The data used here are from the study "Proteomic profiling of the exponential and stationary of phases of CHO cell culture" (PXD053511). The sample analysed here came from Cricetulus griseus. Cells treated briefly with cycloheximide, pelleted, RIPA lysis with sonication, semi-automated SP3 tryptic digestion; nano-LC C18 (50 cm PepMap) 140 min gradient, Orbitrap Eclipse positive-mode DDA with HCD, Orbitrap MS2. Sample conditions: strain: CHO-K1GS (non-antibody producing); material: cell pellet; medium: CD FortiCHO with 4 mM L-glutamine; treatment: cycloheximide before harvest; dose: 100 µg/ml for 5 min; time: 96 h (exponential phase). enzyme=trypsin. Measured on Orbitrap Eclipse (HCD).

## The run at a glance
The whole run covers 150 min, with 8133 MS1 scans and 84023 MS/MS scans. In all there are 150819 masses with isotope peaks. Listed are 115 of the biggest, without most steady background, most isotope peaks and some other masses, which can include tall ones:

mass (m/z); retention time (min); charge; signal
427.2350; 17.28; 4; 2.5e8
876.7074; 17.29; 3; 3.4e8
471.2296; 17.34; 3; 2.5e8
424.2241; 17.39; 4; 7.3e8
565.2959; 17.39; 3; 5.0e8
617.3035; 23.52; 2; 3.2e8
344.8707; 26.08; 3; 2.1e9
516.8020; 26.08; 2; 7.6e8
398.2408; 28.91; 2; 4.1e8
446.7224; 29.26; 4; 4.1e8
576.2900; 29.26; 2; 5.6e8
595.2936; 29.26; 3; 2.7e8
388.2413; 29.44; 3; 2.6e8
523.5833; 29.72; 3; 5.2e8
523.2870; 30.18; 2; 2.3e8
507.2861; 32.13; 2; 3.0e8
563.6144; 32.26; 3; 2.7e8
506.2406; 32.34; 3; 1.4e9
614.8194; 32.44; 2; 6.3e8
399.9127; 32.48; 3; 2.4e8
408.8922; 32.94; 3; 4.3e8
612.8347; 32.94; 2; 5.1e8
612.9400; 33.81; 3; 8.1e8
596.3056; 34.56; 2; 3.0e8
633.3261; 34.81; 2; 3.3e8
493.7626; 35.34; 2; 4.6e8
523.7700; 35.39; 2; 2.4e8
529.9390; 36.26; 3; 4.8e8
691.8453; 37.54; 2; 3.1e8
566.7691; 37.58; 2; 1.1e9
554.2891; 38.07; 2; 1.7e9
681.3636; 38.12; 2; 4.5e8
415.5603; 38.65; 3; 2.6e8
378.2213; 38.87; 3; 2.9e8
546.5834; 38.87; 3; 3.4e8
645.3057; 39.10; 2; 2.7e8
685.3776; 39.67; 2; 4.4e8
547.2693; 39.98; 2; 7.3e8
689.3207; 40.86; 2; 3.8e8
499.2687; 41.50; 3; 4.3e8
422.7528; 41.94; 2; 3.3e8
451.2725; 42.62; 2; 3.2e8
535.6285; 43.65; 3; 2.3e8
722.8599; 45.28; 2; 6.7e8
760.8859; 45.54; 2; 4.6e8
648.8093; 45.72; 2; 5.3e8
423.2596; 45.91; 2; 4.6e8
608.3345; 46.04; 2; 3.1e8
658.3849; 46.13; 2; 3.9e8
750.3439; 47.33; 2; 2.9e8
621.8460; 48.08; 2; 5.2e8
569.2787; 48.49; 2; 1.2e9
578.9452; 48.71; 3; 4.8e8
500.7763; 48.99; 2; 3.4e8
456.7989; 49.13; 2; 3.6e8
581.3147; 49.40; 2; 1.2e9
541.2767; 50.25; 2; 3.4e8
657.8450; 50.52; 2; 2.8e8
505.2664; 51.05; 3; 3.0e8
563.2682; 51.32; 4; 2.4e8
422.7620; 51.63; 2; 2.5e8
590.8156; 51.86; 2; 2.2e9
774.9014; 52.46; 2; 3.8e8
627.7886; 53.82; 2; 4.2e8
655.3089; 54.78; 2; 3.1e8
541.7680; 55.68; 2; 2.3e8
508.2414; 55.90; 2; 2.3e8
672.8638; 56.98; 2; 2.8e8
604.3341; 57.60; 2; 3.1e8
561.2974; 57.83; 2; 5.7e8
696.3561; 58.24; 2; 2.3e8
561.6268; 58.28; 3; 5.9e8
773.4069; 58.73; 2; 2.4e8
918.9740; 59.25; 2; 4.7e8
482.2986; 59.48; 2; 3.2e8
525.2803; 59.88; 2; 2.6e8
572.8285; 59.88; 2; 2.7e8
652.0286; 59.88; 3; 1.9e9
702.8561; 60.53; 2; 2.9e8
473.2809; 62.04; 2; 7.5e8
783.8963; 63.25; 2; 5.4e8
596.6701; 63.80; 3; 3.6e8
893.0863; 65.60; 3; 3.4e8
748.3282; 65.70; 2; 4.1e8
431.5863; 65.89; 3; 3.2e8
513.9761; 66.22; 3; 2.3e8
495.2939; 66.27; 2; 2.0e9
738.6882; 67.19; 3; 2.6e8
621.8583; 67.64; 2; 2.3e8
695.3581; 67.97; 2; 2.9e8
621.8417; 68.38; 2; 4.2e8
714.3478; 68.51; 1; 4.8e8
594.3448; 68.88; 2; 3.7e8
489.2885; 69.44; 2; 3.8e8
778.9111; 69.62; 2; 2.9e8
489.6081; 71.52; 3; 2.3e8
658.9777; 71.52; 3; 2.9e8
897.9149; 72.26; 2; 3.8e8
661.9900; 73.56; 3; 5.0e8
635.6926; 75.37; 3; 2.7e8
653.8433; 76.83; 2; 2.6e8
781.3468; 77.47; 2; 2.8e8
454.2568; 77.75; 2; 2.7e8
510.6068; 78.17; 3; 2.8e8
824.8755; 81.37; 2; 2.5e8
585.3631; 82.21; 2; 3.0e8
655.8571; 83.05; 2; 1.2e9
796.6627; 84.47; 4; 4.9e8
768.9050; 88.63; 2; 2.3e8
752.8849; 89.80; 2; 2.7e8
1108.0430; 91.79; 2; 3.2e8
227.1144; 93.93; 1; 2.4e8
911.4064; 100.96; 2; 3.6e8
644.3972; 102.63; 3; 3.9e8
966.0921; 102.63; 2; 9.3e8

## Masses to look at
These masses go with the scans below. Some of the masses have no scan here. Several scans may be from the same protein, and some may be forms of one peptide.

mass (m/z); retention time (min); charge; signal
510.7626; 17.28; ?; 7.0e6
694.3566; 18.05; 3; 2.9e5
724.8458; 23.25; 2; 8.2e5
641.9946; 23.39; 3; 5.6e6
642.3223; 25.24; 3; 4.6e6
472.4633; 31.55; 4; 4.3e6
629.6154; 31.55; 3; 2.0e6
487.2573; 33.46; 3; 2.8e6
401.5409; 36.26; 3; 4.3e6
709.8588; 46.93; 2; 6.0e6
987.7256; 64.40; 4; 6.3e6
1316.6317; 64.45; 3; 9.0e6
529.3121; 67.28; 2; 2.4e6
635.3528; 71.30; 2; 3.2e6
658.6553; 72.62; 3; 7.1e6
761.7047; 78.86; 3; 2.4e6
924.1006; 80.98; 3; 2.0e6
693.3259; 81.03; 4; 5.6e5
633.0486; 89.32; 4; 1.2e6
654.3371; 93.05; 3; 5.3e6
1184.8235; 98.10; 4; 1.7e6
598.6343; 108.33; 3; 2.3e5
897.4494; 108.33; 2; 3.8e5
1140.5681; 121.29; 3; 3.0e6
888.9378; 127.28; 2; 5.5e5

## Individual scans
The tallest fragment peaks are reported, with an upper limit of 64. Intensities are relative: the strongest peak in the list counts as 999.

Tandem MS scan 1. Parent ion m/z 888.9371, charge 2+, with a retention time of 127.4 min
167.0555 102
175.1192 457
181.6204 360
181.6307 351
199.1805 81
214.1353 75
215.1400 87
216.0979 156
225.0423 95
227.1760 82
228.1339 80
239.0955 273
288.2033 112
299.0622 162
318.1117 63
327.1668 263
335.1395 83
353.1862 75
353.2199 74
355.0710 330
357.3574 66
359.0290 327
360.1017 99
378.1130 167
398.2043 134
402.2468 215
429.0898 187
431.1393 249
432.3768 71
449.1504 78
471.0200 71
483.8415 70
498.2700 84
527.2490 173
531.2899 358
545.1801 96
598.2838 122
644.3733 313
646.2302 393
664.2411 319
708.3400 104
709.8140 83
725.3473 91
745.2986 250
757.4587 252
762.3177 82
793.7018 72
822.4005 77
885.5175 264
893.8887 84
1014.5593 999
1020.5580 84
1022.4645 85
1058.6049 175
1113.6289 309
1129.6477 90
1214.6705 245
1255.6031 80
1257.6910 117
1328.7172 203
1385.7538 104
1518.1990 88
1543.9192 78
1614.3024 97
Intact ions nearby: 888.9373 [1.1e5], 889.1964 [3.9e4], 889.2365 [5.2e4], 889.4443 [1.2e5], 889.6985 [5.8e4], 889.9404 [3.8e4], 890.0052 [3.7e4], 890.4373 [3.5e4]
Peptide call: C[Pyro-carbamidomethyl]FSANTVEQIIENLR
Confidence: 0.70
Protein: 3-hydroxyisobutyryl-CoA hydrolase (Hibch, A0A8C2M4P8), if the peptide is right
Ions assigned: {"175.1192": "y(1)", "199.1805": "internal II-CO", "216.0979": "internal NT", "227.1760": "internal II", "228.1339": "internal NL", "288.2033": "y(2)", "360.1017": "b(3)-H2O", "378.1130": "b(3)", "402.2468": "y(3)", "431.1393": "b(4)-H2O", "449.1504": "b(4)", "531.2899": "y(4)", "545.1801": "b(5)-H2O", "644.3733": "y(5)", "646.2302": "b(6)-H2O", "664.2411": "b(6)", "745.2986": "b(7)-H2O", "757.4587": "y(6)", "885.5175": "y(7)", "1014.5593": "y(8)", "1113.6289": "y(9)", "1214.6705": "y(10)", "1328.7172": "y(11)"}

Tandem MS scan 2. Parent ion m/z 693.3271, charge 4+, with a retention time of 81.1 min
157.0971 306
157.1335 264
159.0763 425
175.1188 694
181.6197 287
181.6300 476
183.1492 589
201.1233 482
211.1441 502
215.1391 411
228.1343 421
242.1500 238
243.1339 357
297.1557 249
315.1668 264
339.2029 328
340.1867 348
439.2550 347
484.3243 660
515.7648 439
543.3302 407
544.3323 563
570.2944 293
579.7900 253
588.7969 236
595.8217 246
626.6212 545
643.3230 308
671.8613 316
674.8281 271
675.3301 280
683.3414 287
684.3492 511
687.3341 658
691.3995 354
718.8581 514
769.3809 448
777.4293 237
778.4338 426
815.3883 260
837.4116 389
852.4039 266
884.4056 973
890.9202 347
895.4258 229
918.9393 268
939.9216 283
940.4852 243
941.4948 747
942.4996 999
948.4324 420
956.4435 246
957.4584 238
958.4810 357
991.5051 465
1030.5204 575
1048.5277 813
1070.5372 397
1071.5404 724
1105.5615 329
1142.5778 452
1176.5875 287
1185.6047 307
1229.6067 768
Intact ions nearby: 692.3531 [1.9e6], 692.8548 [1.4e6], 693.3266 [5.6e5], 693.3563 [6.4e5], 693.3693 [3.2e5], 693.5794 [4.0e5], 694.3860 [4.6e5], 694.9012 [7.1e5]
Peptide call: SAMPIEVMMNETAQQNMENHPVIR
Confidence: 0.90
Protein: Cleavage stimulation factor subunit 1 (Cstf1, G3HBL5)
Ions assigned: {"159.0763": "b(2)", "175.1188": "y(1)", "484.3243": "y(4)", "674.8281": "y(11)-NH3++", "675.3301": "y(11)-NH3++ iso1", "683.3414": "y(11)++", "718.8581": "y(12)++", "769.3809": "y(13)++", "890.9202": "y(15)++", "956.4435": "y(16)++"}

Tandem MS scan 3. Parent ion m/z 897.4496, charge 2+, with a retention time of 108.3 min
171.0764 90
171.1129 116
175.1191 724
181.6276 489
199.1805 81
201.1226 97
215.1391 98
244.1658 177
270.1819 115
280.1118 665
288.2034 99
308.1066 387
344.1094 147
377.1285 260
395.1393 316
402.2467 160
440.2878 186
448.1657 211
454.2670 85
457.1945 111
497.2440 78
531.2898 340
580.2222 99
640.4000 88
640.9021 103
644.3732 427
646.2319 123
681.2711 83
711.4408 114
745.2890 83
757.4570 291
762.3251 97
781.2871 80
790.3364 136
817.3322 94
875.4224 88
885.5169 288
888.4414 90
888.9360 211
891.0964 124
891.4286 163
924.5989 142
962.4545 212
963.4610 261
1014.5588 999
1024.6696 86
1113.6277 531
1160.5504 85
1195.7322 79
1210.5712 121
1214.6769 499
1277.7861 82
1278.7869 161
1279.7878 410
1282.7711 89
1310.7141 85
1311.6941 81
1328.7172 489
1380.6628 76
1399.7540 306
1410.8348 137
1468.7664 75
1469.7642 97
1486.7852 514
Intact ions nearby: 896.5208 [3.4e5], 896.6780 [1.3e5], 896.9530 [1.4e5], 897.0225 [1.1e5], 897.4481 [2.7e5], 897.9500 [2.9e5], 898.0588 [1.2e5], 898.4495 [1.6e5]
Peptide call: C[Carbamidomethyl]FSANTVEQIIENLR
Confidence: 0.99
Protein: 3-hydroxyisobutyryl-CoA hydrolase (Hibch, A0A8C2M4P8)
Ions assigned: {"175.1191": "y(1)", "201.1226": "internal TV", "280.1118": "a(2)", "288.2034": "y(2)", "308.1066": "b(2)", "377.1285": "b(3)-H2O", "395.1393": "b(3)", "402.2467": "y(3)", "448.1657": "b(4)-H2O", "531.2898": "y(4)", "580.2222": "b(5)", "644.3732": "y(5)", "681.2711": "b(6)", "757.4570": "y(6)", "762.3251": "b(7)-H2O", "885.5169": "y(7)", "888.4414": "parent-H2O++", "888.9360": "parent-NH3++", "1014.5588": "y(8)", "1113.6277": "y(9)", "1214.6769": "y(10)", "1310.7141": "y(11)-H2O", "1311.6941": "y(11)-NH3", "1328.7172": "y(11)", "1399.7540": "y(12)", "1468.7664": "y(13)-H2O", "1469.7642": "y(13)-NH3", "1486.7852": "y(13)"}

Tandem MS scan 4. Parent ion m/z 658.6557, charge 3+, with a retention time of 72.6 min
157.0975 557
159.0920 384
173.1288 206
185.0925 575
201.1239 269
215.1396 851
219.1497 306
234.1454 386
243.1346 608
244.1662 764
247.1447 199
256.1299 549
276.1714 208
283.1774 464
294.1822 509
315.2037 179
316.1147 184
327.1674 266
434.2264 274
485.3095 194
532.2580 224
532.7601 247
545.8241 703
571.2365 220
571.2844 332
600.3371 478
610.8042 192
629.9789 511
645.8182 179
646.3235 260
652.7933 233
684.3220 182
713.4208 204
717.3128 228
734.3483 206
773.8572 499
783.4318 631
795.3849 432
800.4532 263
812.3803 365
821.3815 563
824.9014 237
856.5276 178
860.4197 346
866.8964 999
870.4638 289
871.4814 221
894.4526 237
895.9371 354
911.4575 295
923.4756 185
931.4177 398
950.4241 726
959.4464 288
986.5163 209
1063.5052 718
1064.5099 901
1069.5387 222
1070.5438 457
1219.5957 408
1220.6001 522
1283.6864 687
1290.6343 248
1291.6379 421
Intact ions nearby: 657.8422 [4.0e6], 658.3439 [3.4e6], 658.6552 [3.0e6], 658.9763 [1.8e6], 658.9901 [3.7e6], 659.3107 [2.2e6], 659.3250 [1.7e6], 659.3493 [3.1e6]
Peptide call: SPAAEDIAGVLESYHAESK
Confidence: 0.99
Protein: 3-hydroxyisobutyryl-CoA hydrolase (Hibch, A0A8C2M4P8)
Ions assigned: {"157.0975": "a(2)", "185.0925": "b(2)", "234.1454": "y(2)", "256.1299": "b(3)", "316.1147": "internal AED", "327.1674": "b(4)", "434.2264": "y(4)", "532.2580": "y(9)++", "532.7601": "y(9)++ iso1", "571.2365": "b(6)", "571.2844": "y(5)", "645.8182": "y(12)++", "646.3235": "y(12)++ iso1", "684.3220": "b(7)", "734.3483": "y(6)", "812.3803": "b(9)", "821.3815": "y(7)", "911.4575": "b(10)", "950.4241": "y(8)", "1063.5052": "y(9)", "1064.5099": "y(9) iso1", "1219.5957": "y(11)", "1220.6001": "y(11) iso1", "1290.6343": "y(12)"}
Likely co-fragmented peptide: FKMPSFGVSSPGKPTVDASLDVAAPK, charge 4, m/z 659.10; its peaks: y(2) 244.1662, b(2) 276.1714, y(3) 315.2037, y(5) 485.3095, y(6) 600.3371, y(7) 713.4208, b(7) 795.3849, y(8) 800.4532, b(8) 894.4526, y(10) 986.5163, y(13) 1283.6864

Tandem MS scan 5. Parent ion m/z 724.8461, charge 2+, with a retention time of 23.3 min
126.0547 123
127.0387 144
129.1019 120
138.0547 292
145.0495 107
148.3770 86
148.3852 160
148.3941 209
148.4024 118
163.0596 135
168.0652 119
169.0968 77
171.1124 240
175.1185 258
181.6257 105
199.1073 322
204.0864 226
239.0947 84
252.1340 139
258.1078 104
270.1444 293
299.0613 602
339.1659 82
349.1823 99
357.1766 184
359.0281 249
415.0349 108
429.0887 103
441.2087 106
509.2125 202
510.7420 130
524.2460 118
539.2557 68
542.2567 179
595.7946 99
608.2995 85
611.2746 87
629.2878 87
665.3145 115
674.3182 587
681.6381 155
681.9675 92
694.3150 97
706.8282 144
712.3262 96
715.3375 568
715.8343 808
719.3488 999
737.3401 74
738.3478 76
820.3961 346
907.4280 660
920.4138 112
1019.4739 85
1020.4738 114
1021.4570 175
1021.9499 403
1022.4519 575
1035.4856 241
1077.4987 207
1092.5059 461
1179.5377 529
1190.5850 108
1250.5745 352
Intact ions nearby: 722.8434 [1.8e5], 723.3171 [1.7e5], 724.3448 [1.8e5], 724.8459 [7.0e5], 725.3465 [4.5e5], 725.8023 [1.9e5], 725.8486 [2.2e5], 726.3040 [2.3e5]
Peptide call: TPASGQSTPIC[Carbamidomethyl]SSR
Confidence: 0.99
Protein: RIKEN cDNA 2700062C07 gene (C2H18orf21, A0A8C2MI00)
Ions assigned: {"169.0968": "internal PA", "171.1124": "a(2)", "175.1185": "y(1)", "199.1073": "b(2)", "252.1340": "b(3)-H2O", "270.1444": "b(3)", "339.1659": "b(4)-H2O", "349.1823": "y(3)", "357.1766": "b(4)", "441.2087": "internal PASGQ", "509.2125": "y(4)", "524.2460": "b(6)-H2O", "542.2567": "b(6)", "611.2746": "b(7)-H2O", "629.2878": "b(7)", "665.3145": "y(13)-H2O++", "674.3182": "y(13)++", "712.3262": "b(8)-H2O", "715.8343": "parent-H2O++", "719.3488": "y(6)", "820.3961": "y(7)", "907.4280": "y(8)", "1035.4856": "y(9)", "1092.5059": "y(10)", "1179.5377": "y(11)", "1250.5745": "y(12)"}

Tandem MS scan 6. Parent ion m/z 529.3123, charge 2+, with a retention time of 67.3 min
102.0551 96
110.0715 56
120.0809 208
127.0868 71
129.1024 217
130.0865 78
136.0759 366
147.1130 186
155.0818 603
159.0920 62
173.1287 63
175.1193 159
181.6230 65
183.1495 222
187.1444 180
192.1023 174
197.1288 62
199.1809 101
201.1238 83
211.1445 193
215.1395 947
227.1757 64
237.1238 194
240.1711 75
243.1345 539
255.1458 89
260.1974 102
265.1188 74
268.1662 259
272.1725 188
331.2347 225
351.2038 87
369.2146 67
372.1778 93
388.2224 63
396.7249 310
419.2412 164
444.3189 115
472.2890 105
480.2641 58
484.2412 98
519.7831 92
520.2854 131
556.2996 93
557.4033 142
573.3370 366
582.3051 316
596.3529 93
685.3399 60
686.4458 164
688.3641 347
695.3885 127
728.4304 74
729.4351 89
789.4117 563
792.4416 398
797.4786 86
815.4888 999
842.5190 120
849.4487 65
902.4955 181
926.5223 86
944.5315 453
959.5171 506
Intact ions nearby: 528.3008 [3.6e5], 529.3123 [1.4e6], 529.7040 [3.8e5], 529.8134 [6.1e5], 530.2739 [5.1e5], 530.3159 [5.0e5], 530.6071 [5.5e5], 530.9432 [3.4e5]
Peptide call: LEEELLALK
Confidence: 0.99
Protein: 3-hydroxyisobutyryl-CoA hydrolase (Hibch, A0A8C2M4P8)
Ions assigned: {"102.0551": "immonium E", "129.1024": "y(1)-H2O", "130.0865": "y(1)-NH3", "147.1130": "y(1)", "215.1395": "a(2)", "243.1345": "b(2)", "260.1974": "y(2)", "331.2347": "y(3)", "372.1778": "b(3)", "444.3189": "y(4)", "557.4033": "y(5)", "686.4458": "y(6)", "797.4786": "y(7)-H2O", "815.4888": "y(7)", "926.5223": "y(8)-H2O", "944.5315": "y(8)"}
Likely co-fragmented peptide: YTPLYPFR, charge 2, m/z 528.78; its peaks: y(1) 175.1193, b(2) 265.1188, y(3) 419.2412, y(4) 582.3051, y(5) 695.3885, y(6) 792.4416

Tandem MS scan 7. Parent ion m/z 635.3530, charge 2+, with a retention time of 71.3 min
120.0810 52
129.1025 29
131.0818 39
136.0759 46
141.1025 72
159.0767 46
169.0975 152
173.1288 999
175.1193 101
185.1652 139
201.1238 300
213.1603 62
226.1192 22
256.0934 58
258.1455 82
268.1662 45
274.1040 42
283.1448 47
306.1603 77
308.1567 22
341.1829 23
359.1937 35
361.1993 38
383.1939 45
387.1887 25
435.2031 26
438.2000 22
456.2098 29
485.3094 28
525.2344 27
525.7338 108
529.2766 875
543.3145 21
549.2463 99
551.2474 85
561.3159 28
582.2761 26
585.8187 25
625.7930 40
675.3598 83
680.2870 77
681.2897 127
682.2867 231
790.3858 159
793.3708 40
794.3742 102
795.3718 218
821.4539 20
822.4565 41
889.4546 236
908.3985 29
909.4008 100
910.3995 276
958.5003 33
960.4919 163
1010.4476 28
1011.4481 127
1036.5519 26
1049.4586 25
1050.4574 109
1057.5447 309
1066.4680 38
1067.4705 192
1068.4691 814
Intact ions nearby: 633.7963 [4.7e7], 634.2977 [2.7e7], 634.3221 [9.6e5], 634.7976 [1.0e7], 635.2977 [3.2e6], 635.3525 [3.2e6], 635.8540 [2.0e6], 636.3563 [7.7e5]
Peptide call: VLPAVDNSIWR
Confidence: 0.99
Protein: GDP-fucose transporter (Slc35c1, Q4H1E8)
Ions assigned: {"175.1193": "y(1)", "185.1652": "a(2)", "213.1603": "b(2)", "268.1662": "internal PAV", "361.1993": "y(2)", "383.1939": "internal PAVD", "529.2766": "y(9)++", "561.3159": "y(4)", "585.8187": "y(10)++", "675.3598": "y(5)", "790.3858": "y(6)", "889.4546": "y(7)", "960.4919": "y(8)", "1057.5447": "y(9)"}
Likely co-fragmented peptide: SLGTDLMNEMR, charge 2, m/z 633.80; its peaks: b(2) 201.1238, b(3) 258.1455, y(2) 306.1603, b(4) 359.1937, y(3) 435.2031, y(4) 549.2463, y(5) 680.2870, y(6) 793.3708, y(7) 908.3985, y(9) 1066.4680

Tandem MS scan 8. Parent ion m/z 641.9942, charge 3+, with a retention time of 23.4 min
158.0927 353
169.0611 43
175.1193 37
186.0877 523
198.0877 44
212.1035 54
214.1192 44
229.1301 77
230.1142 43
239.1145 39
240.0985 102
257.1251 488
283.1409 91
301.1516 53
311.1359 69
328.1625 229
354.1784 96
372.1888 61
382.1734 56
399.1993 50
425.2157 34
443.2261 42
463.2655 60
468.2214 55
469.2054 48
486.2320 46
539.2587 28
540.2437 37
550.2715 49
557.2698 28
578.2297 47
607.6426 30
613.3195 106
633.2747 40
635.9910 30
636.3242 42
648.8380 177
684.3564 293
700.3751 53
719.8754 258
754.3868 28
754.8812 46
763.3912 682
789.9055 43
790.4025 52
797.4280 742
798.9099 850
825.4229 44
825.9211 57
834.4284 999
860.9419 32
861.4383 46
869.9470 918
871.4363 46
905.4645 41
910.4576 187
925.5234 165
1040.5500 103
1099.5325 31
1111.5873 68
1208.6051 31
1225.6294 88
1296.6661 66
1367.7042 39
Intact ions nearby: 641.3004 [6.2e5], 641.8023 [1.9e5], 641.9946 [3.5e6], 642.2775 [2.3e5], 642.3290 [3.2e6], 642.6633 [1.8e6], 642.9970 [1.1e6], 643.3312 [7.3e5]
Peptide call: NAAAASAAANADKPGPVNGTR
Confidence: 0.99
Protein: Large ribosomal subunit protein mL53 (Mrpl53, A0A3L7H729)
Ions assigned: {"158.0927": "a(2)", "169.0611": "b(2)-NH3", "175.1193": "y(1)", "186.0877": "b(2)", "212.1035": "internal AAS-H2O", "214.1192": "internal VN", "229.1301": "a(3)", "230.1142": "internal AAS", "239.1145": "b(3)-H2O", "240.0985": "b(3)-NH3", "257.1251": "b(3)", "301.1516": "internal AAAS", "311.1359": "b(4)-NH3", "328.1625": "b(4)", "372.1888": "internal VNGT", "382.1734": "b(5)-NH3", "399.1993": "b(5)", "463.2655": "y(9)++", "468.2214": "b(6)-H2O", "469.2054": "b(6)-NH3", "486.2320": "b(6)", "539.2587": "b(7)-H2O", "540.2437": "b(7)-NH3", "557.2698": "b(7)", "613.3195": "y(12)++", "635.9910": "parent-H2O+++", "636.3242": "parent-NH3+++", "648.8380": "y(13)++", "684.3564": "y(14)++", "700.3751": "y(7)", "719.8754": "y(15)++", "754.3868": "y(16)-H2O++", "754.8812": "y(16)-NH3++", "763.3912": "y(16)++", "789.9055": "y(17)-H2O++", "790.4025": "y(17)-NH3++", "797.4280": "y(8)", "798.9099": "y(17)++", "825.4229": "y(18)-H2O++", "825.9211": "y(18)-NH3++", "834.4284": "y(18)++", "860.9419": "y(19)-H2O++", "861.4383": "y(19)-NH3++", "869.9470": "y(19)++", "905.4645": "y(20)++", "925.5234": "y(9)", "1040.5500": "y(10)", "1111.5873": "y(11)", "1208.6051": "y(12)-NH3", "1225.6294": "y(12)", "1296.6661": "y(13)", "1367.7042": "y(14)"}

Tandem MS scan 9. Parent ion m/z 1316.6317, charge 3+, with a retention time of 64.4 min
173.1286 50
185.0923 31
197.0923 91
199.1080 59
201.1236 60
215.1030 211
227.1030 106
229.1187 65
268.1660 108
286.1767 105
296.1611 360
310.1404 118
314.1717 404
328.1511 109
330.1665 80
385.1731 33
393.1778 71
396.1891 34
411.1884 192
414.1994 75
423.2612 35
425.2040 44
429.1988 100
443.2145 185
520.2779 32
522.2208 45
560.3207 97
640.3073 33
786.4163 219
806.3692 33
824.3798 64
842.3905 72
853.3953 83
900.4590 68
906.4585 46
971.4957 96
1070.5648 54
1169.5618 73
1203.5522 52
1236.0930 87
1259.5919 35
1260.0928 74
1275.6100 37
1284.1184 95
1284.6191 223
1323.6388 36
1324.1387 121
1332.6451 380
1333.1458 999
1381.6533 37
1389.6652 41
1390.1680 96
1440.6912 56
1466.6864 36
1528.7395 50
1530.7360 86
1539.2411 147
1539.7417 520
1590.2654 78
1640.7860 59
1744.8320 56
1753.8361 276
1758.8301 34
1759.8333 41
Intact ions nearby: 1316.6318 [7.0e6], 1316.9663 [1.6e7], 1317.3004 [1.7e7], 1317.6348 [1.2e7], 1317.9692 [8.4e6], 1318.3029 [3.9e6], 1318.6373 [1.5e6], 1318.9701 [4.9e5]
Peptide call: [Acetyl]-ATVEPETTPTTNPPPVEEEKTESNQEVANPEHYIK
Confidence: 0.90
Protein: Uncharacterized protein (A0A8C2LAQ7)
Ions assigned: {"173.1286": "internal TV-CO", "197.0923": "b(2)-H2O", "199.1080": "internal TP", "201.1236": "internal TV", "215.1030": "b(2)", "227.1030": "internal EP", "229.1187": "internal VE", "286.1767": "a(3)", "296.1611": "b(3)-H2O", "310.1404": "internal PET-H2O", "314.1717": "b(3)", "328.1511": "internal PET", "330.1665": "internal TVE", "414.1994": "internal PTTN", "423.2612": "y(3)", "425.2040": "b(4)-H2O", "429.1988": "internal PETT", "443.2145": "b(4)", "520.2779": "internal PPPVE", "560.3207": "y(4)", "640.3073": "internal PEHYI", "786.4163": "y(6)", "853.3953": "b(8)-H2O", "900.4590": "y(7)", "971.4957": "y(8)", "1070.5648": "y(9)", "1275.6100": "y(22)-NH3++", "1284.1184": "y(22)++", "1284.6191": "y(22)++ iso1", "1323.6388": "y(23)-H2O++", "1324.1387": "y(23)-NH3++", "1332.6451": "y(23)++", "1333.1458": "y(23)++ iso1", "1381.6533": "b(13)", "1389.6652": "y(24)++", "1390.1680": "y(24)++ iso1", "1528.7395": "y(13)", "1530.7360": "y(27)-NH3++", "1539.2411": "y(27)++", "1539.7417": "y(27)++ iso1", "1744.8320": "y(31)-NH3++", "1758.8301": "y(15)", "1759.8333": "y(15) iso1"}

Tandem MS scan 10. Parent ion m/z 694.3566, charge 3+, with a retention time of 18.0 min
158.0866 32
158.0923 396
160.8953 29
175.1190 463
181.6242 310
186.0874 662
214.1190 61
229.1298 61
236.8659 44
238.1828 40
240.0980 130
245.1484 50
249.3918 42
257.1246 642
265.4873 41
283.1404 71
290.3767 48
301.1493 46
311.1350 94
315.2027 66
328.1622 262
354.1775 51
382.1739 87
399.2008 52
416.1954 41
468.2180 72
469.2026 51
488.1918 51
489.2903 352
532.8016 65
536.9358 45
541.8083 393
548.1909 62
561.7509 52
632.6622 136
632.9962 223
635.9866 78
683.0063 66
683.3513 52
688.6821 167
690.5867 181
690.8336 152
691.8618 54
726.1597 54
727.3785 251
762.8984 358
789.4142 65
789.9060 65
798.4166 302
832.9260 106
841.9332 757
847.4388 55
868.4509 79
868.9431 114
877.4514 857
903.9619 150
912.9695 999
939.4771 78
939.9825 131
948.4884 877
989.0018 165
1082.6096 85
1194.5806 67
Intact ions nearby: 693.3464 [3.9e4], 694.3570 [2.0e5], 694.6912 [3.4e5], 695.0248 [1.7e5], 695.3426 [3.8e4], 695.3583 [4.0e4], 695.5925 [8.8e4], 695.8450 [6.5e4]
Relative to scan 8, the neutral mass is about 157.09 Da heavier. Shared peaks include that scan's b(2), b(3), b(4), b(5) and y(1). Shifted by that mass, divided by the ion's charge: scan 8's y(9) to 1082.6096 (y(10) here), y(9)++ to 541.8083 (y(10)++ here), y(12)++ to 691.8618 (y(13)++ here), y(13)++ to 727.3785 (y(14)++ here), y(14)++ to 762.8984 (y(15)++ here).
Peptide call: NAAAASAAANADKPGPVN[Deamidated]GTRR
Confidence: 0.98
Protein: Large ribosomal subunit protein mL53 (Mrpl53, A0A3L7H729)
Ions assigned: {"158.0923": "a(2)", "175.1190": "y(1)", "186.0874": "b(2)", "214.1190": "internal AAA", "229.1298": "a(3)", "240.0980": "b(3)-NH3", "245.1484": "y(4)++", "257.1246": "b(3)", "301.1493": "internal AAAS", "311.1350": "b(4)-NH3", "328.1622": "b(4)", "382.1739": "b(5)-NH3", "399.2008": "b(5)", "468.2180": "b(6)-H2O", "469.2026": "b(6)-NH3", "489.2903": "y(4)", "532.8016": "y(10)-H2O++", "541.8083": "y(10)++", "632.6622": "y(20)+++", "632.9962": "y(20)+++ iso1", "683.3513": "y(13)-NH3++", "688.6821": "parent-NH3+++", "691.8618": "y(13)++", "727.3785": "y(14)++", "762.8984": "y(15)++", "789.4142": "y(16)-H2O++", "789.9060": "y(16)-NH3++", "798.4166": "y(16)++", "832.9260": "y(17)-H2O++", "841.9332": "y(17)++", "868.4509": "y(18)-H2O++", "868.9431": "y(18)-NH3++", "877.4514": "y(18)++", "903.9619": "y(19)-H2O++", "912.9695": "y(19)++", "939.4771": "y(20)-H2O++", "939.9825": "y(20)-NH3++", "948.4884": "y(20)++", "1082.6096": "y(10)"}

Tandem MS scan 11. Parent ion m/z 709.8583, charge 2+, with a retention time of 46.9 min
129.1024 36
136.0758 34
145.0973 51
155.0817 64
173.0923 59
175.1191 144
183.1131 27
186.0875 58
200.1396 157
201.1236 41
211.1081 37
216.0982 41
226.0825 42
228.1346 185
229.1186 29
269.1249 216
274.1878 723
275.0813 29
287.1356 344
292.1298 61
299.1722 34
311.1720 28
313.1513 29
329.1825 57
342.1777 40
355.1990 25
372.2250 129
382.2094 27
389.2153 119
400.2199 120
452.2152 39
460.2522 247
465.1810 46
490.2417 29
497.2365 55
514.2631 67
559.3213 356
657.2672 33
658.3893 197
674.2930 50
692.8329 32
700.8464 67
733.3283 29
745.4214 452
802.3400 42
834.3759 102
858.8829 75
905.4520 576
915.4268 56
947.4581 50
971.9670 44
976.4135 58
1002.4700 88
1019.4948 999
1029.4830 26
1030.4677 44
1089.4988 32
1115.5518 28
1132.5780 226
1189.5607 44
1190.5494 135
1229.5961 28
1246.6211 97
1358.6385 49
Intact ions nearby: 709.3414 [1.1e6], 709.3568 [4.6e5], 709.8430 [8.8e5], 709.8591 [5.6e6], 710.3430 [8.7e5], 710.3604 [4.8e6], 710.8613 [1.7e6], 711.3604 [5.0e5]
Peptide call: ATNLNC[Carbamidomethyl]SVVADVR
Confidence: 0.99
Protein: Large ribosomal subunit protein mL53 (Mrpl53, A0A3L7H729)
Ions assigned: {"145.0973": "a(2)", "155.0817": "b(2)-H2O", "173.0923": "b(2)", "175.1191": "y(1)", "200.1396": "internal NL-CO", "216.0982": "internal TN", "228.1346": "internal NL", "269.1249": "b(3)-H2O", "274.1878": "y(2)", "275.0813": "internal NC[Carbamidomethyl]", "287.1356": "b(3)", "311.1720": "internal TNL-H2O", "329.1825": "internal TNL", "342.1777": "internal NLN", "372.2250": "a(4)", "382.2094": "b(4)-H2O", "389.2153": "y(3)", "400.2199": "b(4)", "460.2522": "y(4)", "497.2365": "b(5)-NH3", "514.2631": "b(5)", "559.3213": "y(5)", "657.2672": "b(6)-NH3", "658.3893": "y(6)", "674.2930": "b(6)", "700.8464": "parent-H2O++", "745.4214": "y(7)", "905.4520": "y(8)", "1002.4700": "y(9)-NH3", "1019.4948": "y(9)", "1115.5518": "y(10)-NH3", "1132.5780": "y(10)", "1229.5961": "y(11)-NH3", "1246.6211": "y(11)"}

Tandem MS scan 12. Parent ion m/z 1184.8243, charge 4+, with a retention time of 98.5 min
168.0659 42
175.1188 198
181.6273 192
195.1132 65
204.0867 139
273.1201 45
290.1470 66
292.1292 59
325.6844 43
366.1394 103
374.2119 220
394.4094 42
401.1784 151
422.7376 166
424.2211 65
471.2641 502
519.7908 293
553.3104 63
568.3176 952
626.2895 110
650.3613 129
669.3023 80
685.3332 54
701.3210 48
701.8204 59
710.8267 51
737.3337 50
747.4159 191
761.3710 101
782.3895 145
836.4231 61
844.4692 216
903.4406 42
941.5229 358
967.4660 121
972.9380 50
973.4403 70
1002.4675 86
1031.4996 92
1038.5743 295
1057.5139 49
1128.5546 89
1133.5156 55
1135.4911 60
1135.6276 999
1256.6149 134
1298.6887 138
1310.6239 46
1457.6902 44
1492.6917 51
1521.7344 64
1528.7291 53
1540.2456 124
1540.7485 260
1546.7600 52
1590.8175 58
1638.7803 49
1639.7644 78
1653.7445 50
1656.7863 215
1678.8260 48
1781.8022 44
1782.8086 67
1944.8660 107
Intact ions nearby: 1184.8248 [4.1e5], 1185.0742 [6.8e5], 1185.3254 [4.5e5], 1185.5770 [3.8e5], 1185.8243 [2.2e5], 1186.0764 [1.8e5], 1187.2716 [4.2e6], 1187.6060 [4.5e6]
Peptide call: unidentified

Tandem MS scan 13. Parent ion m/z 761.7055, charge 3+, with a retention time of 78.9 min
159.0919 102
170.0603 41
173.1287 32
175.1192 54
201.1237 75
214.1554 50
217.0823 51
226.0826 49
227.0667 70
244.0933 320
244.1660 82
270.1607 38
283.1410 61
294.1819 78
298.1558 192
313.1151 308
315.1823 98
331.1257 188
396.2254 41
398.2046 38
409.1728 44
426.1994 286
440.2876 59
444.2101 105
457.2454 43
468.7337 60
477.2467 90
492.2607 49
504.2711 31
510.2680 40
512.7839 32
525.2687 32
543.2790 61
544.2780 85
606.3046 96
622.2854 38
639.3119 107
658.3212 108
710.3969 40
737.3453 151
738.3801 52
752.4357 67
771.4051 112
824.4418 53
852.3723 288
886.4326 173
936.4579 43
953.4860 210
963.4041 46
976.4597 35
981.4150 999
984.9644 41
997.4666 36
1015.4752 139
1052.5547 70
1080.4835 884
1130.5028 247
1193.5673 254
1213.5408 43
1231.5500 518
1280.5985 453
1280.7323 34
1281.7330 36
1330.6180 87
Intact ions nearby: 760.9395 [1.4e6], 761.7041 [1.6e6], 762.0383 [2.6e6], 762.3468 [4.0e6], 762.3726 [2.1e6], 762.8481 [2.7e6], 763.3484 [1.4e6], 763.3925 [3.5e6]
Peptide call: WKPANLNEVTDEDLNSYFK
Confidence: 0.99
Protein: 3-hydroxyisobutyryl-CoA hydrolase (Hibch, A0A8C2M4P8)
Ions assigned: {"159.0919": "immonium W", "283.1410": "internal PAN", "294.1819": "y(2)", "298.1558": "b(2)-NH3", "315.1823": "b(2)", "396.2254": "internal PANL", "457.2454": "y(3)", "468.7337": "b(8)-NH3++", "477.2467": "b(8)++", "510.2680": "internal PANLN", "544.2780": "y(4)", "639.3119": "internal PANLNE", "658.3212": "y(5)", "710.3969": "b(6)", "771.4051": "y(6)", "824.4418": "b(7)", "886.4326": "y(7)", "936.4579": "b(8)-NH3", "953.4860": "b(8)", "976.4597": "y(17)-NH3++", "984.9644": "y(17)++", "997.4666": "y(8)-H2O", "1015.4752": "y(8)", "1052.5547": "b(9)", "1130.5028": "y(9)", "1213.5408": "y(10)-H2O", "1231.5500": "y(10)", "1330.6180": "y(11)"}
Likely co-fragmented peptide: DQSLVEDMNSMVR, charge 2, m/z 762.35; its peaks: y(1) 175.1192, b(2) 244.0933, b(3) 331.1257, b(4) 444.2101, y(4) 492.2607, b(5) 543.2790, y(5) 606.3046, y(6) 737.3453, y(7) 852.3723, y(8) 981.4150, y(9) 1080.4835, y(10) 1193.5673, y(11) 1280.5985

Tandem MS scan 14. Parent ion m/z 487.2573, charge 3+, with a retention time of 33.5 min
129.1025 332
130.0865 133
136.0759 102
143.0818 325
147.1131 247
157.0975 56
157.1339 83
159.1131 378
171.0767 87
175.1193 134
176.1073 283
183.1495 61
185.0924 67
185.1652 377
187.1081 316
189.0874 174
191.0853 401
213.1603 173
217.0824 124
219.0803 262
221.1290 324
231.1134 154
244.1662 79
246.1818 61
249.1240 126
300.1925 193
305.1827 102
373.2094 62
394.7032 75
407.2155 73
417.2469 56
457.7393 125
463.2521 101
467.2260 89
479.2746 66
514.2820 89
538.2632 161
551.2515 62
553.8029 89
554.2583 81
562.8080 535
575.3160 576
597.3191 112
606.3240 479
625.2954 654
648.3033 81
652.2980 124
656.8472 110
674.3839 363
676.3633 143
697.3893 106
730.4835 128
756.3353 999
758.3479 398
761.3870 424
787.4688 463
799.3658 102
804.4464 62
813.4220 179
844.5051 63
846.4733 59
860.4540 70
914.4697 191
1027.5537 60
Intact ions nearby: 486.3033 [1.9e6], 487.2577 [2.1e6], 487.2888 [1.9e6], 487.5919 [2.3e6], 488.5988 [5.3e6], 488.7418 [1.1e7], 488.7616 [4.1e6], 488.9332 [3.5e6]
Peptide call: FTSPLTHNVSGTAK
Confidence: 0.99
Protein: GDP-fucose transporter (Slc35c1, Q4H1E8)
Ions assigned: {"129.1025": "y(1)-H2O", "130.0865": "y(1)-NH3", "147.1131": "y(1)", "221.1290": "a(2)", "231.1134": "b(2)-H2O", "249.1240": "b(2)", "407.2155": "y(8)++", "457.7393": "y(9)++", "463.2521": "y(5)", "514.2820": "y(10)++", "553.8029": "y(11)-H2O++", "562.8080": "y(11)++", "597.3191": "y(12)-H2O++", "606.3240": "y(12)++", "656.8472": "y(13)++", "676.3633": "y(7)", "813.4220": "y(8)", "914.4697": "y(9)", "1027.5537": "y(10)"}
Likely co-fragmented peptide: SVLVSAGNVK, charge 2, m/z 487.29; its peaks: b(2) 187.1081, y(2) 246.1818, b(3) 300.1925, y(4) 417.2469, y(6) 575.3160, y(7) 674.3839, y(8) 787.4688

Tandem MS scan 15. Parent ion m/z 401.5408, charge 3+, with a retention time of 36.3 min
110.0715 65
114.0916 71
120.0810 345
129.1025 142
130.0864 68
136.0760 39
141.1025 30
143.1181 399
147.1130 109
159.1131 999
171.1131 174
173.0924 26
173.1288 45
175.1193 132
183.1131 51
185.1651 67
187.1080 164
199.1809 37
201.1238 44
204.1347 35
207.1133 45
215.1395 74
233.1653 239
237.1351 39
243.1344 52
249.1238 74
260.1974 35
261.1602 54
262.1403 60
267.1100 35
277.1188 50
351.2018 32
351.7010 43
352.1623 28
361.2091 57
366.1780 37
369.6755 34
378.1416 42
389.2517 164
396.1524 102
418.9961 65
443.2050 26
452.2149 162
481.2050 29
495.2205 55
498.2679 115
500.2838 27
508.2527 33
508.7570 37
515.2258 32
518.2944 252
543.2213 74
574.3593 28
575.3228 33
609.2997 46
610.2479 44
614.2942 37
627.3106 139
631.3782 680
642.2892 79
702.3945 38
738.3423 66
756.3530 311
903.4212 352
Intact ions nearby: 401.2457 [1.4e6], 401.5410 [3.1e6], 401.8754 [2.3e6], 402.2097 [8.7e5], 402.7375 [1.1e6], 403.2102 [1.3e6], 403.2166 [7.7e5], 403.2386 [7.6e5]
Peptide call: SVIFEEHVDK
Confidence: 0.99
Protein: 3-hydroxyisobutyryl-CoA hydrolase (Hibch, A0A8C2M4P8)
Ions assigned: {"110.0715": "immonium H", "120.0810": "immonium F", "129.1025": "y(1)-H2O", "130.0864": "y(1)-NH3", "147.1130": "y(1)", "159.1131": "a(2)", "187.1080": "b(2)", "233.1653": "internal IF-CO", "237.1351": "internal HV", "249.1238": "internal FE-CO", "261.1602": "internal IF", "262.1403": "y(2)", "267.1100": "internal EH", "277.1188": "internal FE", "352.1623": "internal HVD", "361.2091": "y(3)", "366.1780": "internal EHV", "369.6755": "y(6)-H2O++", "378.1416": "internal EEH-H2O", "396.1524": "internal EEH", "443.2050": "y(7)-H2O++", "452.2149": "y(7)++", "481.2050": "internal EHVD", "495.2205": "internal EEHV", "498.2679": "y(4)", "508.7570": "y(8)++", "543.2213": "internal FEEH", "609.2997": "y(5)-H2O", "627.3106": "y(5)", "738.3423": "y(6)-H2O", "756.3530": "y(6)", "903.4212": "y(7)"}

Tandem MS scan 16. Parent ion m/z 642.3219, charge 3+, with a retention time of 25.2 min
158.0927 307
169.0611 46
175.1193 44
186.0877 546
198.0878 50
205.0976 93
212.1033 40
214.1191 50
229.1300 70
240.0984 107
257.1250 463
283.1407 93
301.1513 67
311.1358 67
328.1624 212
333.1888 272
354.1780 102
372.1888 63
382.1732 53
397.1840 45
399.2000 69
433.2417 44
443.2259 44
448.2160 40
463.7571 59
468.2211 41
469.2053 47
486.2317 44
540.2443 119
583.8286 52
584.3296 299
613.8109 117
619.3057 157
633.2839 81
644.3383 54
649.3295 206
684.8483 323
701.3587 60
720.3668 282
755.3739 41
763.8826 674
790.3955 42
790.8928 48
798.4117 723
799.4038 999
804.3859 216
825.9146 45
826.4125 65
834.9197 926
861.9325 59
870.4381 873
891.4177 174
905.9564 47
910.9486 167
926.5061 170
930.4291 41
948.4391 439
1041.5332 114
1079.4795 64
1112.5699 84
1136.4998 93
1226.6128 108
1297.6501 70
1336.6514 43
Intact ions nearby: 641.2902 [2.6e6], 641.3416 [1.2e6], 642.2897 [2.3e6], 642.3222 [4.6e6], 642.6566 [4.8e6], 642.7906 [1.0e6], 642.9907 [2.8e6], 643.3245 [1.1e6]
Against scan 8, the neutral mass is about 0.98 Da heavier. Recurring here: that scan's b(2), b(3), b(4), b(5), b(6) and y(1). Shifted by that mass, divided by the ion's charge: scan 8's y(7) to 701.3587, y(8) to 798.4117, y(9) to 926.5061, y(9)++ to 463.7571, y(10) to 1041.5332.
Peptide call: NAAAASAAANADKPGPVN[Deamidated]GTR
Confidence: 0.99
Protein: Large ribosomal subunit protein mL53 (Mrpl53, A0A3L7H729)
Ions assigned: {"158.0927": "a(2)", "169.0611": "b(2)-NH3", "175.1193": "y(1)", "186.0877": "b(2)", "214.1191": "internal AAA", "229.1300": "a(3)", "240.0984": "b(3)-NH3", "257.1250": "b(3)", "301.1513": "internal AAAS", "311.1358": "b(4)-NH3", "328.1624": "b(4)", "333.1888": "y(3)", "382.1732": "b(5)-NH3", "399.2000": "b(5)", "448.2160": "y(4)", "463.7571": "y(9)++", "468.2211": "b(6)-H2O", "469.2053": "b(6)-NH3", "486.2317": "b(6)", "540.2443": "b(7)-NH3", "613.8109": "y(12)++", "644.3383": "y(6)", "649.3295": "y(13)++", "684.8483": "y(14)++", "701.3587": "y(7)", "720.3668": "y(15)++", "755.3739": "y(16)-NH3++", "763.8826": "y(16)++", "790.3955": "y(17)-H2O++", "790.8928": "y(17)-NH3++", "798.4117": "y(8)", "799.4038": "y(17)++", "825.9146": "y(18)-H2O++", "826.4125": "y(18)-NH3++", "834.9197": "y(18)++", "861.9325": "y(19)-NH3++", "870.4381": "y(19)++", "905.9564": "y(20)++", "926.5061": "y(9)", "1041.5332": "y(10)", "1112.5699": "y(11)", "1226.6128": "y(12)", "1297.6501": "y(13)"}

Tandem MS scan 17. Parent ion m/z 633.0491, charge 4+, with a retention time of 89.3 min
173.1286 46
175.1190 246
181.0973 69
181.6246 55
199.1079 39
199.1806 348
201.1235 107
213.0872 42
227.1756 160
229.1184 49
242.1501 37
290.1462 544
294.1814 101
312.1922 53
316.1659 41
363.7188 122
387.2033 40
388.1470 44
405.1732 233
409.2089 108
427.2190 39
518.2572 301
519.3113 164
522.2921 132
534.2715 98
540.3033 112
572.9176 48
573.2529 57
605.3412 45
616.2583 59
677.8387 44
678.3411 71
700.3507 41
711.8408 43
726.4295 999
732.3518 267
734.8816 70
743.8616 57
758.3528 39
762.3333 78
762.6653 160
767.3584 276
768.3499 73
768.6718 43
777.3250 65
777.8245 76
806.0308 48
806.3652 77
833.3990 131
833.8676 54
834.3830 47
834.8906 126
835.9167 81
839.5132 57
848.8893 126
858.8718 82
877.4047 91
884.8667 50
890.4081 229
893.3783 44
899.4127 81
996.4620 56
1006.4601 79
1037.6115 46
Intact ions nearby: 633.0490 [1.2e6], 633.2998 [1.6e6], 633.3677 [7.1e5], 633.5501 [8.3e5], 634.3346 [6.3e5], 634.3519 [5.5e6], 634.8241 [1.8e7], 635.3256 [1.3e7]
Peptide call: unknown
Seems to contain ions of: LDPTIPPLPFR, charge 2, m/z 633.37; its peaks: y(1) 175.1190, b(2) 229.1184, b(4) 427.2190, b(5) 540.3033, y(6) 726.4295, y(7) 839.5132, y(9) 1037.6115

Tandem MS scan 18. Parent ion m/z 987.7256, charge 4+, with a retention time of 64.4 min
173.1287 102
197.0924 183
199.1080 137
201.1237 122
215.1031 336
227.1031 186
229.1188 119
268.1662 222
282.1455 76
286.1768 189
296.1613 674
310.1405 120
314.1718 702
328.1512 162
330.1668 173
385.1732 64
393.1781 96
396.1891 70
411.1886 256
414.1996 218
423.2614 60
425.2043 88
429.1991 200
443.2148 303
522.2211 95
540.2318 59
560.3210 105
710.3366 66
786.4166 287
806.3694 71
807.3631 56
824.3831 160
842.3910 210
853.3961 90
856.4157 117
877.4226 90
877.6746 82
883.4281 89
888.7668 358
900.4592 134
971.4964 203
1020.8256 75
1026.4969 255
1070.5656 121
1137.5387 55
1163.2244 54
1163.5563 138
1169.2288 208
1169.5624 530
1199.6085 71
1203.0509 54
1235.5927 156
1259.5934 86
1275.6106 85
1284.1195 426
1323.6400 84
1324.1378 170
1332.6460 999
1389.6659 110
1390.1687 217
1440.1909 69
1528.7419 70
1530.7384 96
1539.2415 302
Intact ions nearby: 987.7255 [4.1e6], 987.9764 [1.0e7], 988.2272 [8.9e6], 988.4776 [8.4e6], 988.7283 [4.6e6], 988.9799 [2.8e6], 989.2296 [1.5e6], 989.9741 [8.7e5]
The same neutral mass as scan 9, in a different charge state and at about the same time. Shared peaks include that scan's y(7), y(8), y(9), y(13), y(22)++, y(23)++, y(24)++ and y(27)++.
Peptide call: [Acetyl]-ATVEPETTPTTNPPPVEEEKTESNQEVANPEHYIK
Confidence: 0.99
Protein: Uncharacterized protein (A0A8C2LAQ7)
Ions assigned: {"173.1287": "internal TV-CO", "197.0924": "b(2)-H2O", "199.1080": "internal TP", "201.1237": "internal TV", "215.1031": "b(2)", "227.1031": "internal EP", "229.1188": "internal VE", "286.1768": "a(3)", "296.1613": "b(3)-H2O", "310.1405": "internal PET-H2O", "314.1718": "b(3)", "328.1512": "internal PET", "330.1668": "internal TVE", "414.1996": "internal PTTN", "423.2614": "y(3)", "425.2043": "b(4)-H2O", "429.1991": "internal PETT", "443.2148": "b(4)", "560.3210": "y(4)", "786.4166": "y(6)", "853.3961": "b(8)-H2O", "856.4157": "y(22)+++", "883.4281": "y(7)-NH3", "888.7668": "y(23)+++", "900.4592": "y(7)", "971.4964": "y(8)", "1026.4969": "y(27)+++", "1070.5656": "y(9)", "1137.5387": "y(19)++", "1169.2288": "y(31)+++", "1169.5624": "y(31)+++ iso1", "1199.6085": "y(10)", "1235.5927": "y(21)++", "1275.6106": "y(22)-NH3++", "1284.1195": "y(22)++", "1323.6400": "y(23)-H2O++", "1324.1378": "y(23)-NH3++", "1332.6460": "y(23)++", "1389.6659": "y(24)++", "1390.1687": "y(24)++ iso1", "1440.1909": "y(25)++", "1528.7419": "y(13)", "1530.7384": "y(27)-NH3++", "1539.2415": "y(27)++"}

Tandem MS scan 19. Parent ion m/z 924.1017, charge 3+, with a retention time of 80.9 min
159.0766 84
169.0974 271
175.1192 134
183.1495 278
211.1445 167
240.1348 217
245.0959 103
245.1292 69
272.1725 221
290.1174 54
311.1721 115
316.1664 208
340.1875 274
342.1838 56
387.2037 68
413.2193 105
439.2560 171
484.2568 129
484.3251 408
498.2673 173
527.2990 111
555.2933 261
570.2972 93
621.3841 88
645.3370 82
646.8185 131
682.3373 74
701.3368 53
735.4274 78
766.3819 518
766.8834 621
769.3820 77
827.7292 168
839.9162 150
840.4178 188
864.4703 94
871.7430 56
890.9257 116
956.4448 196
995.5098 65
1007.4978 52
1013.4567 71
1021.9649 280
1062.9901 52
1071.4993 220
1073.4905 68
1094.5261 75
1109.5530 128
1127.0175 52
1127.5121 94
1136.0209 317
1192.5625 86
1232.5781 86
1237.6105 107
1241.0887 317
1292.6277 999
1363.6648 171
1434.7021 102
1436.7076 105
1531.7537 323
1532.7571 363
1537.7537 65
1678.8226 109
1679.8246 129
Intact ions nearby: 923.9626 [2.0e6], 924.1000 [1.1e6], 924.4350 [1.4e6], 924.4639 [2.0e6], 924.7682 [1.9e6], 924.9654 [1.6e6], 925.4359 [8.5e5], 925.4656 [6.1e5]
Same neutral mass as scan 2, in a different charge state and at about the same time. Shared peaks include scan 2's b(2), y(1), y(4), y(13)++, y(15)++ and y(16)++.
Peptide call: SAMPIEVMMNETAQQNMENHPVIR
Confidence: 0.99
Protein: Cleavage stimulation factor subunit 1 (Cstf1, G3HBL5)
Ions assigned: {"159.0766": "b(2)", "175.1192": "y(1)", "290.1174": "b(3)", "340.1875": "internal PIE", "342.1838": "internal MPI", "439.2560": "internal PIEV", "484.3251": "y(4)", "570.2972": "internal PIEVM", "621.3841": "y(5)", "701.3368": "internal PIEVMM", "735.4274": "y(6)", "769.3820": "y(13)++", "827.7292": "y(21)+++", "864.4703": "y(7)", "890.9257": "y(15)++", "956.4448": "y(16)++", "995.5098": "y(8)", "1013.4567": "y(17)-NH3++", "1021.9649": "y(17)++", "1062.9901": "y(18)-NH3++", "1071.4993": "y(18)++", "1109.5530": "y(9)", "1127.0175": "y(19)-H2O++", "1127.5121": "y(19)-NH3++", "1136.0209": "y(19)++", "1192.5625": "y(20)++", "1232.5781": "y(21)-NH3++", "1237.6105": "y(10)", "1241.0887": "y(21)++", "1436.7076": "y(12)", "1537.7537": "y(13)"}
Likely co-fragmented peptide: APFPAAPTSSQFFPEPR, charge 2, m/z 923.96; its peaks: b(2) 169.0974, y(2) 272.1725, b(3) 316.1664, b(4) 413.2193, b(5) 484.2568, y(4) 498.2673, b(6) 555.2933, y(5) 645.3370, y(8) 1007.4978, y(9) 1094.5261, y(11) 1292.6277, y(12) 1363.6648, y(13) 1434.7021, y(14) 1531.7537, y(15) 1678.8226

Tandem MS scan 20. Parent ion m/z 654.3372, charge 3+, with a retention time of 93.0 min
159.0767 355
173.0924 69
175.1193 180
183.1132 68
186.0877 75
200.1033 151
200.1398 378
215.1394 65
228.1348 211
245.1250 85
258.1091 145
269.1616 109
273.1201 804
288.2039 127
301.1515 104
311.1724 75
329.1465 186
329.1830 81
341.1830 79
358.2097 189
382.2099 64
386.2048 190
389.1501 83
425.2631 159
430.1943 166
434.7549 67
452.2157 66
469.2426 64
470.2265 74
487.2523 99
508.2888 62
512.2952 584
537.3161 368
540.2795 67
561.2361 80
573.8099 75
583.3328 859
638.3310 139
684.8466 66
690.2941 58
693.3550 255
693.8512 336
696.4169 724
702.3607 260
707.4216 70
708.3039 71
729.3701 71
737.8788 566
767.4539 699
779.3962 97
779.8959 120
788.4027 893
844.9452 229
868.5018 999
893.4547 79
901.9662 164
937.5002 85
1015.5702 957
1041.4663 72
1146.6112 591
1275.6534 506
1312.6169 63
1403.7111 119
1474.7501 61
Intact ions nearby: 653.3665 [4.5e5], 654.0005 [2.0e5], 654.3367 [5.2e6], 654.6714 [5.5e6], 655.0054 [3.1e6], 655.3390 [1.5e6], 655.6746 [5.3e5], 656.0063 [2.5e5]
Peptide call: SANLTAQEMFTALASHIR
Confidence: 0.99
Protein: Large ribosomal subunit protein mL53 (Mrpl53, A0A3L7H729)
Ions assigned: {"159.0767": "b(2)", "173.0924": "internal TA", "175.1193": "y(1)", "186.0877": "internal AN", "200.1033": "internal AQ", "200.1398": "internal NL-CO", "215.1394": "internal LT", "228.1348": "internal NL", "245.1250": "a(3)", "258.1091": "internal QE", "273.1201": "b(3)", "288.2039": "y(2)", "301.1515": "internal TAQ", "311.1724": "internal NLT-H2O", "329.1465": "internal AQE", "329.1830": "internal NLT", "358.2097": "a(4)", "386.2048": "b(4)", "389.1501": "internal QEM", "425.2631": "y(3)", "430.1943": "internal TAQE", "434.7549": "y(8)++", "469.2426": "b(5)-H2O", "470.2265": "b(5)-NH3", "487.2523": "b(5)", "508.2888": "y(9)++", "512.2952": "y(4)", "540.2795": "b(6)-H2O", "573.8099": "y(10)++", "583.3328": "y(5)", "638.3310": "y(11)++", "693.3550": "y(12)-H2O++", "693.8512": "y(12)-NH3++", "696.4169": "y(6)", "702.3607": "y(12)++", "729.3701": "y(13)-NH3++", "737.8788": "y(13)++", "767.4539": "y(7)", "779.3962": "y(14)-H2O++", "779.8959": "y(14)-NH3++", "788.4027": "y(14)++", "844.9452": "y(15)++", "868.5018": "y(8)", "893.4547": "y(16)-NH3++", "901.9662": "y(16)++", "1015.5702": "y(9)", "1146.6112": "y(10)", "1275.6534": "y(11)", "1403.7111": "y(12)", "1474.7501": "y(13)"}

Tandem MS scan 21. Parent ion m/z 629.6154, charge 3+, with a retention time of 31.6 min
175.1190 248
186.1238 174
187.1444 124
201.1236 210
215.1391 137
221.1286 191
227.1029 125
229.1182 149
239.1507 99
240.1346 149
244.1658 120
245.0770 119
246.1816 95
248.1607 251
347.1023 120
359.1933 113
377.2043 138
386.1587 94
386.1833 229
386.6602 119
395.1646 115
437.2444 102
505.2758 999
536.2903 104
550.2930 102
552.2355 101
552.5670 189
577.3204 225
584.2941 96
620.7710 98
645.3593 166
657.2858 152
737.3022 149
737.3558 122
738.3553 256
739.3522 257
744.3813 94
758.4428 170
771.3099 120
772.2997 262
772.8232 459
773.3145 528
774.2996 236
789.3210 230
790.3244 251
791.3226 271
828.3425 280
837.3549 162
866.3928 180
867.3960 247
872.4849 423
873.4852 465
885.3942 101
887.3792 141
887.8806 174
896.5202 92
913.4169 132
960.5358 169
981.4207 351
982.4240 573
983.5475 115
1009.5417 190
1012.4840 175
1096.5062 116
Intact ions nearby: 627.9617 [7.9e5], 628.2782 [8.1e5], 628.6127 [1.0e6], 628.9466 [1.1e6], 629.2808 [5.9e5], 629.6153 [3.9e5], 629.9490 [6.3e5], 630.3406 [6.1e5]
Peptide call: LTQAC[Carbamidomethyl]MEGHDFHEGVR
Confidence: 0.90
Protein: 3-hydroxyisobutyryl-CoA hydrolase (Hibch, A0A8C2M4P8)
Ions assigned: {"175.1190": "y(1)", "187.1444": "a(2)", "215.1391": "b(2)", "657.2858": "y(11)++", "737.3022": "y(12)++", "744.3813": "y(6)", "772.8232": "y(13)++", "828.3425": "y(14)-NH3++", "887.3792": "y(15)++", "887.8806": "y(15)++ iso1"}
Likely co-fragmented peptide: QKGEC[Carbamidomethyl]ADIDEC[Carbamidomethyl]SLETK, charge 3, m/z 628.28; its peaks: y(2) 248.1607, y(3) 377.2043, y(5) 577.3204, b(7) 789.3210, y(7) 866.3928, y(8) 981.4207

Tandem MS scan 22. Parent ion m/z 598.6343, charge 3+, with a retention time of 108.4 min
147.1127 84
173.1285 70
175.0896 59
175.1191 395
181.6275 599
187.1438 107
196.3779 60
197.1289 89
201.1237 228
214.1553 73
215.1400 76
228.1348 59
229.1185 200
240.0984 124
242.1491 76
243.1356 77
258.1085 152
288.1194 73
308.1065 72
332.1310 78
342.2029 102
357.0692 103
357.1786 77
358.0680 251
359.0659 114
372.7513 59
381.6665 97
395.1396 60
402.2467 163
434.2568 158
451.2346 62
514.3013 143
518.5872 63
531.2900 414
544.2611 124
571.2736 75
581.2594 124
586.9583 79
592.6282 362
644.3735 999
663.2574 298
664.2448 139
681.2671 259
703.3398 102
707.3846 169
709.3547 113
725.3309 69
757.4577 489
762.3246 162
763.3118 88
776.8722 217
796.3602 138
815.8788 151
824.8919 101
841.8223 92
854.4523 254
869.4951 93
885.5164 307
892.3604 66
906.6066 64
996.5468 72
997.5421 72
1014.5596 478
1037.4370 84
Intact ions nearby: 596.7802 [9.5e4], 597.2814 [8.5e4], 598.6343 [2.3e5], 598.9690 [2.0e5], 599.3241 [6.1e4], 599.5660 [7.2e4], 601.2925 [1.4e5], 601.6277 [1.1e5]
Same neutral mass as scan 3, in a different charge state and at about the same time. The peaks in common include that scan's b(6), y(1), y(3), y(4), y(5), y(6), y(7) and y(8).
Peptide call: C[Carbamidomethyl]FSANTVEQIIENLR
Confidence: 0.99
Protein: 3-hydroxyisobutyryl-CoA hydrolase (Hibch, A0A8C2M4P8)
Ions assigned: {"173.1285": "internal TV-CO", "175.1191": "y(1)", "201.1237": "internal TV", "214.1553": "internal QI-CO", "215.1400": "internal IE-CO", "228.1348": "internal NL", "229.1185": "internal VE", "240.0984": "internal EQ-H2O", "242.1491": "internal QI", "243.1356": "internal IE", "258.1085": "internal EQ", "308.1065": "b(2)", "357.1786": "internal VEQ", "395.1396": "b(3)", "402.2467": "y(3)", "434.2568": "y(7)-H2O++", "531.2900": "y(4)", "592.6282": "parent-H2O+++", "644.3735": "y(5)", "663.2574": "b(6)-H2O", "664.2448": "b(6)-NH3", "681.2671": "b(6)", "757.4577": "y(6)", "762.3246": "b(7)-H2O", "763.3118": "b(7)-NH3", "885.5164": "y(7)", "892.3604": "b(8)-NH3", "996.5468": "y(8)-H2O", "997.5421": "y(8)-NH3", "1014.5596": "y(8)", "1037.4370": "b(9)"}

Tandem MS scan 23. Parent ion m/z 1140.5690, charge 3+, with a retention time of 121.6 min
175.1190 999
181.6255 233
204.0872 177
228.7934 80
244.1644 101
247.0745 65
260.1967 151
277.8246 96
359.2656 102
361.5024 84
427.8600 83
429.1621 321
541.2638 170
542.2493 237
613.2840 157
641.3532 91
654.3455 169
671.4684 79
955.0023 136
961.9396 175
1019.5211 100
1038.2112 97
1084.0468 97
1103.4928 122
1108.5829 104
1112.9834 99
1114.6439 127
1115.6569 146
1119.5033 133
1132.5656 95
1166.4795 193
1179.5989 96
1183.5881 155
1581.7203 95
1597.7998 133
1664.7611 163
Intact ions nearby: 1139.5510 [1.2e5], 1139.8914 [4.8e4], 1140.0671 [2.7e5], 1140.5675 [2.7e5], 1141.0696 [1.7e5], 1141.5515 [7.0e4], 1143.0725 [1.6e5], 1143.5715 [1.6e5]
Peptide call: not identified

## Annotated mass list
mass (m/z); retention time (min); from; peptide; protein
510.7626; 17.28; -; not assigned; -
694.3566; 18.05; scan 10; NAAAASAAANADKPGPVN[Deamidated]GTRR; Mrpl53
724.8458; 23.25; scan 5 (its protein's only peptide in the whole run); TPASGQSTPIC[Carbamidomethyl]SSR; C2H18orf21 (rests on one peptide)
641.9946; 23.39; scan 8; NAAAASAAANADKPGPVNGTR; Mrpl53
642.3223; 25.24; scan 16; NAAAASAAANADKPGPVN[Deamidated]GTR; Mrpl53
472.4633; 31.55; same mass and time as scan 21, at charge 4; LTQAC[Carbamidomethyl]MEGHDFHEGVR; Hibch
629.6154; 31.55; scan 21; LTQAC[Carbamidomethyl]MEGHDFHEGVR; Hibch
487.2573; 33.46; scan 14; FTSPLTHNVSGTAK; Slc35c1
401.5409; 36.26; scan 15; SVIFEEHVDK; Hibch
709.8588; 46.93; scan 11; ATNLNC[Carbamidomethyl]SVVADVR; Mrpl53
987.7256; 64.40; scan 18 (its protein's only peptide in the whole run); [Acetyl]-ATVEPETTPTTNPPPVEEEKTESNQEVANPEHYIK; Uncharacterized protein (A0A8C2LAQ7) (rests on one peptide)
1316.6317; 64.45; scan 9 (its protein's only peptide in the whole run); [Acetyl]-ATVEPETTPTTNPPPVEEEKTESNQEVANPEHYIK; Uncharacterized protein (A0A8C2LAQ7) (rests on one peptide)
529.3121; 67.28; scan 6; LEEELLALK; Hibch
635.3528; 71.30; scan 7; VLPAVDNSIWR; Slc35c1
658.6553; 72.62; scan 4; SPAAEDIAGVLESYHAESK; Hibch
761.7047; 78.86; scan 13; WKPANLNEVTDEDLNSYFK; Hibch
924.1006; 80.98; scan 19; SAMPIEVMMNETAQQNMENHPVIR; Cstf1
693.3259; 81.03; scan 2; SAMPIEVMMNETAQQNMENHPVIR; Cstf1
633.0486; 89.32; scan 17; not assigned; -
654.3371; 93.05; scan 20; SANLTAQEMFTALASHIR; Mrpl53
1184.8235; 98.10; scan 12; not assigned; -
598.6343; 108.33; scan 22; C[Carbamidomethyl]FSANTVEQIIENLR; Hibch
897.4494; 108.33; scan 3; C[Carbamidomethyl]FSANTVEQIIENLR; Hibch
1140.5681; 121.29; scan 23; not assigned; -
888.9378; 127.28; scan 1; C[Pyro-carbamidomethyl]FSANTVEQIIENLR (uncertain); Hibch, if the peptide is right

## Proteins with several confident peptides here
- Scans 3, 4, 6, 13, 15, 21 and 22: 6 peptides of 3-hydroxyisobutyryl-CoA hydrolase (Hibch, A0A8C2M4P8). These scans cover residues 224-251, 257-266, 270-284, 331-346 and 358-376 of its 385 residues. Scan 1 may belong here too.
- Scans 7 and 14: 2 peptides of GDP-fucose transporter (Slc35c1, Q4H1E8). These scans cover residues 220-230 and 291-304 of its 365 residues.
- Scans 8, 10, 11, 16 and 20: 4 peptides of Large ribosomal subunit protein mL53 (Mrpl53, A0A3L7H729). These scans cover residues 44-56, 78-95 and 98-119 of its 119 residues.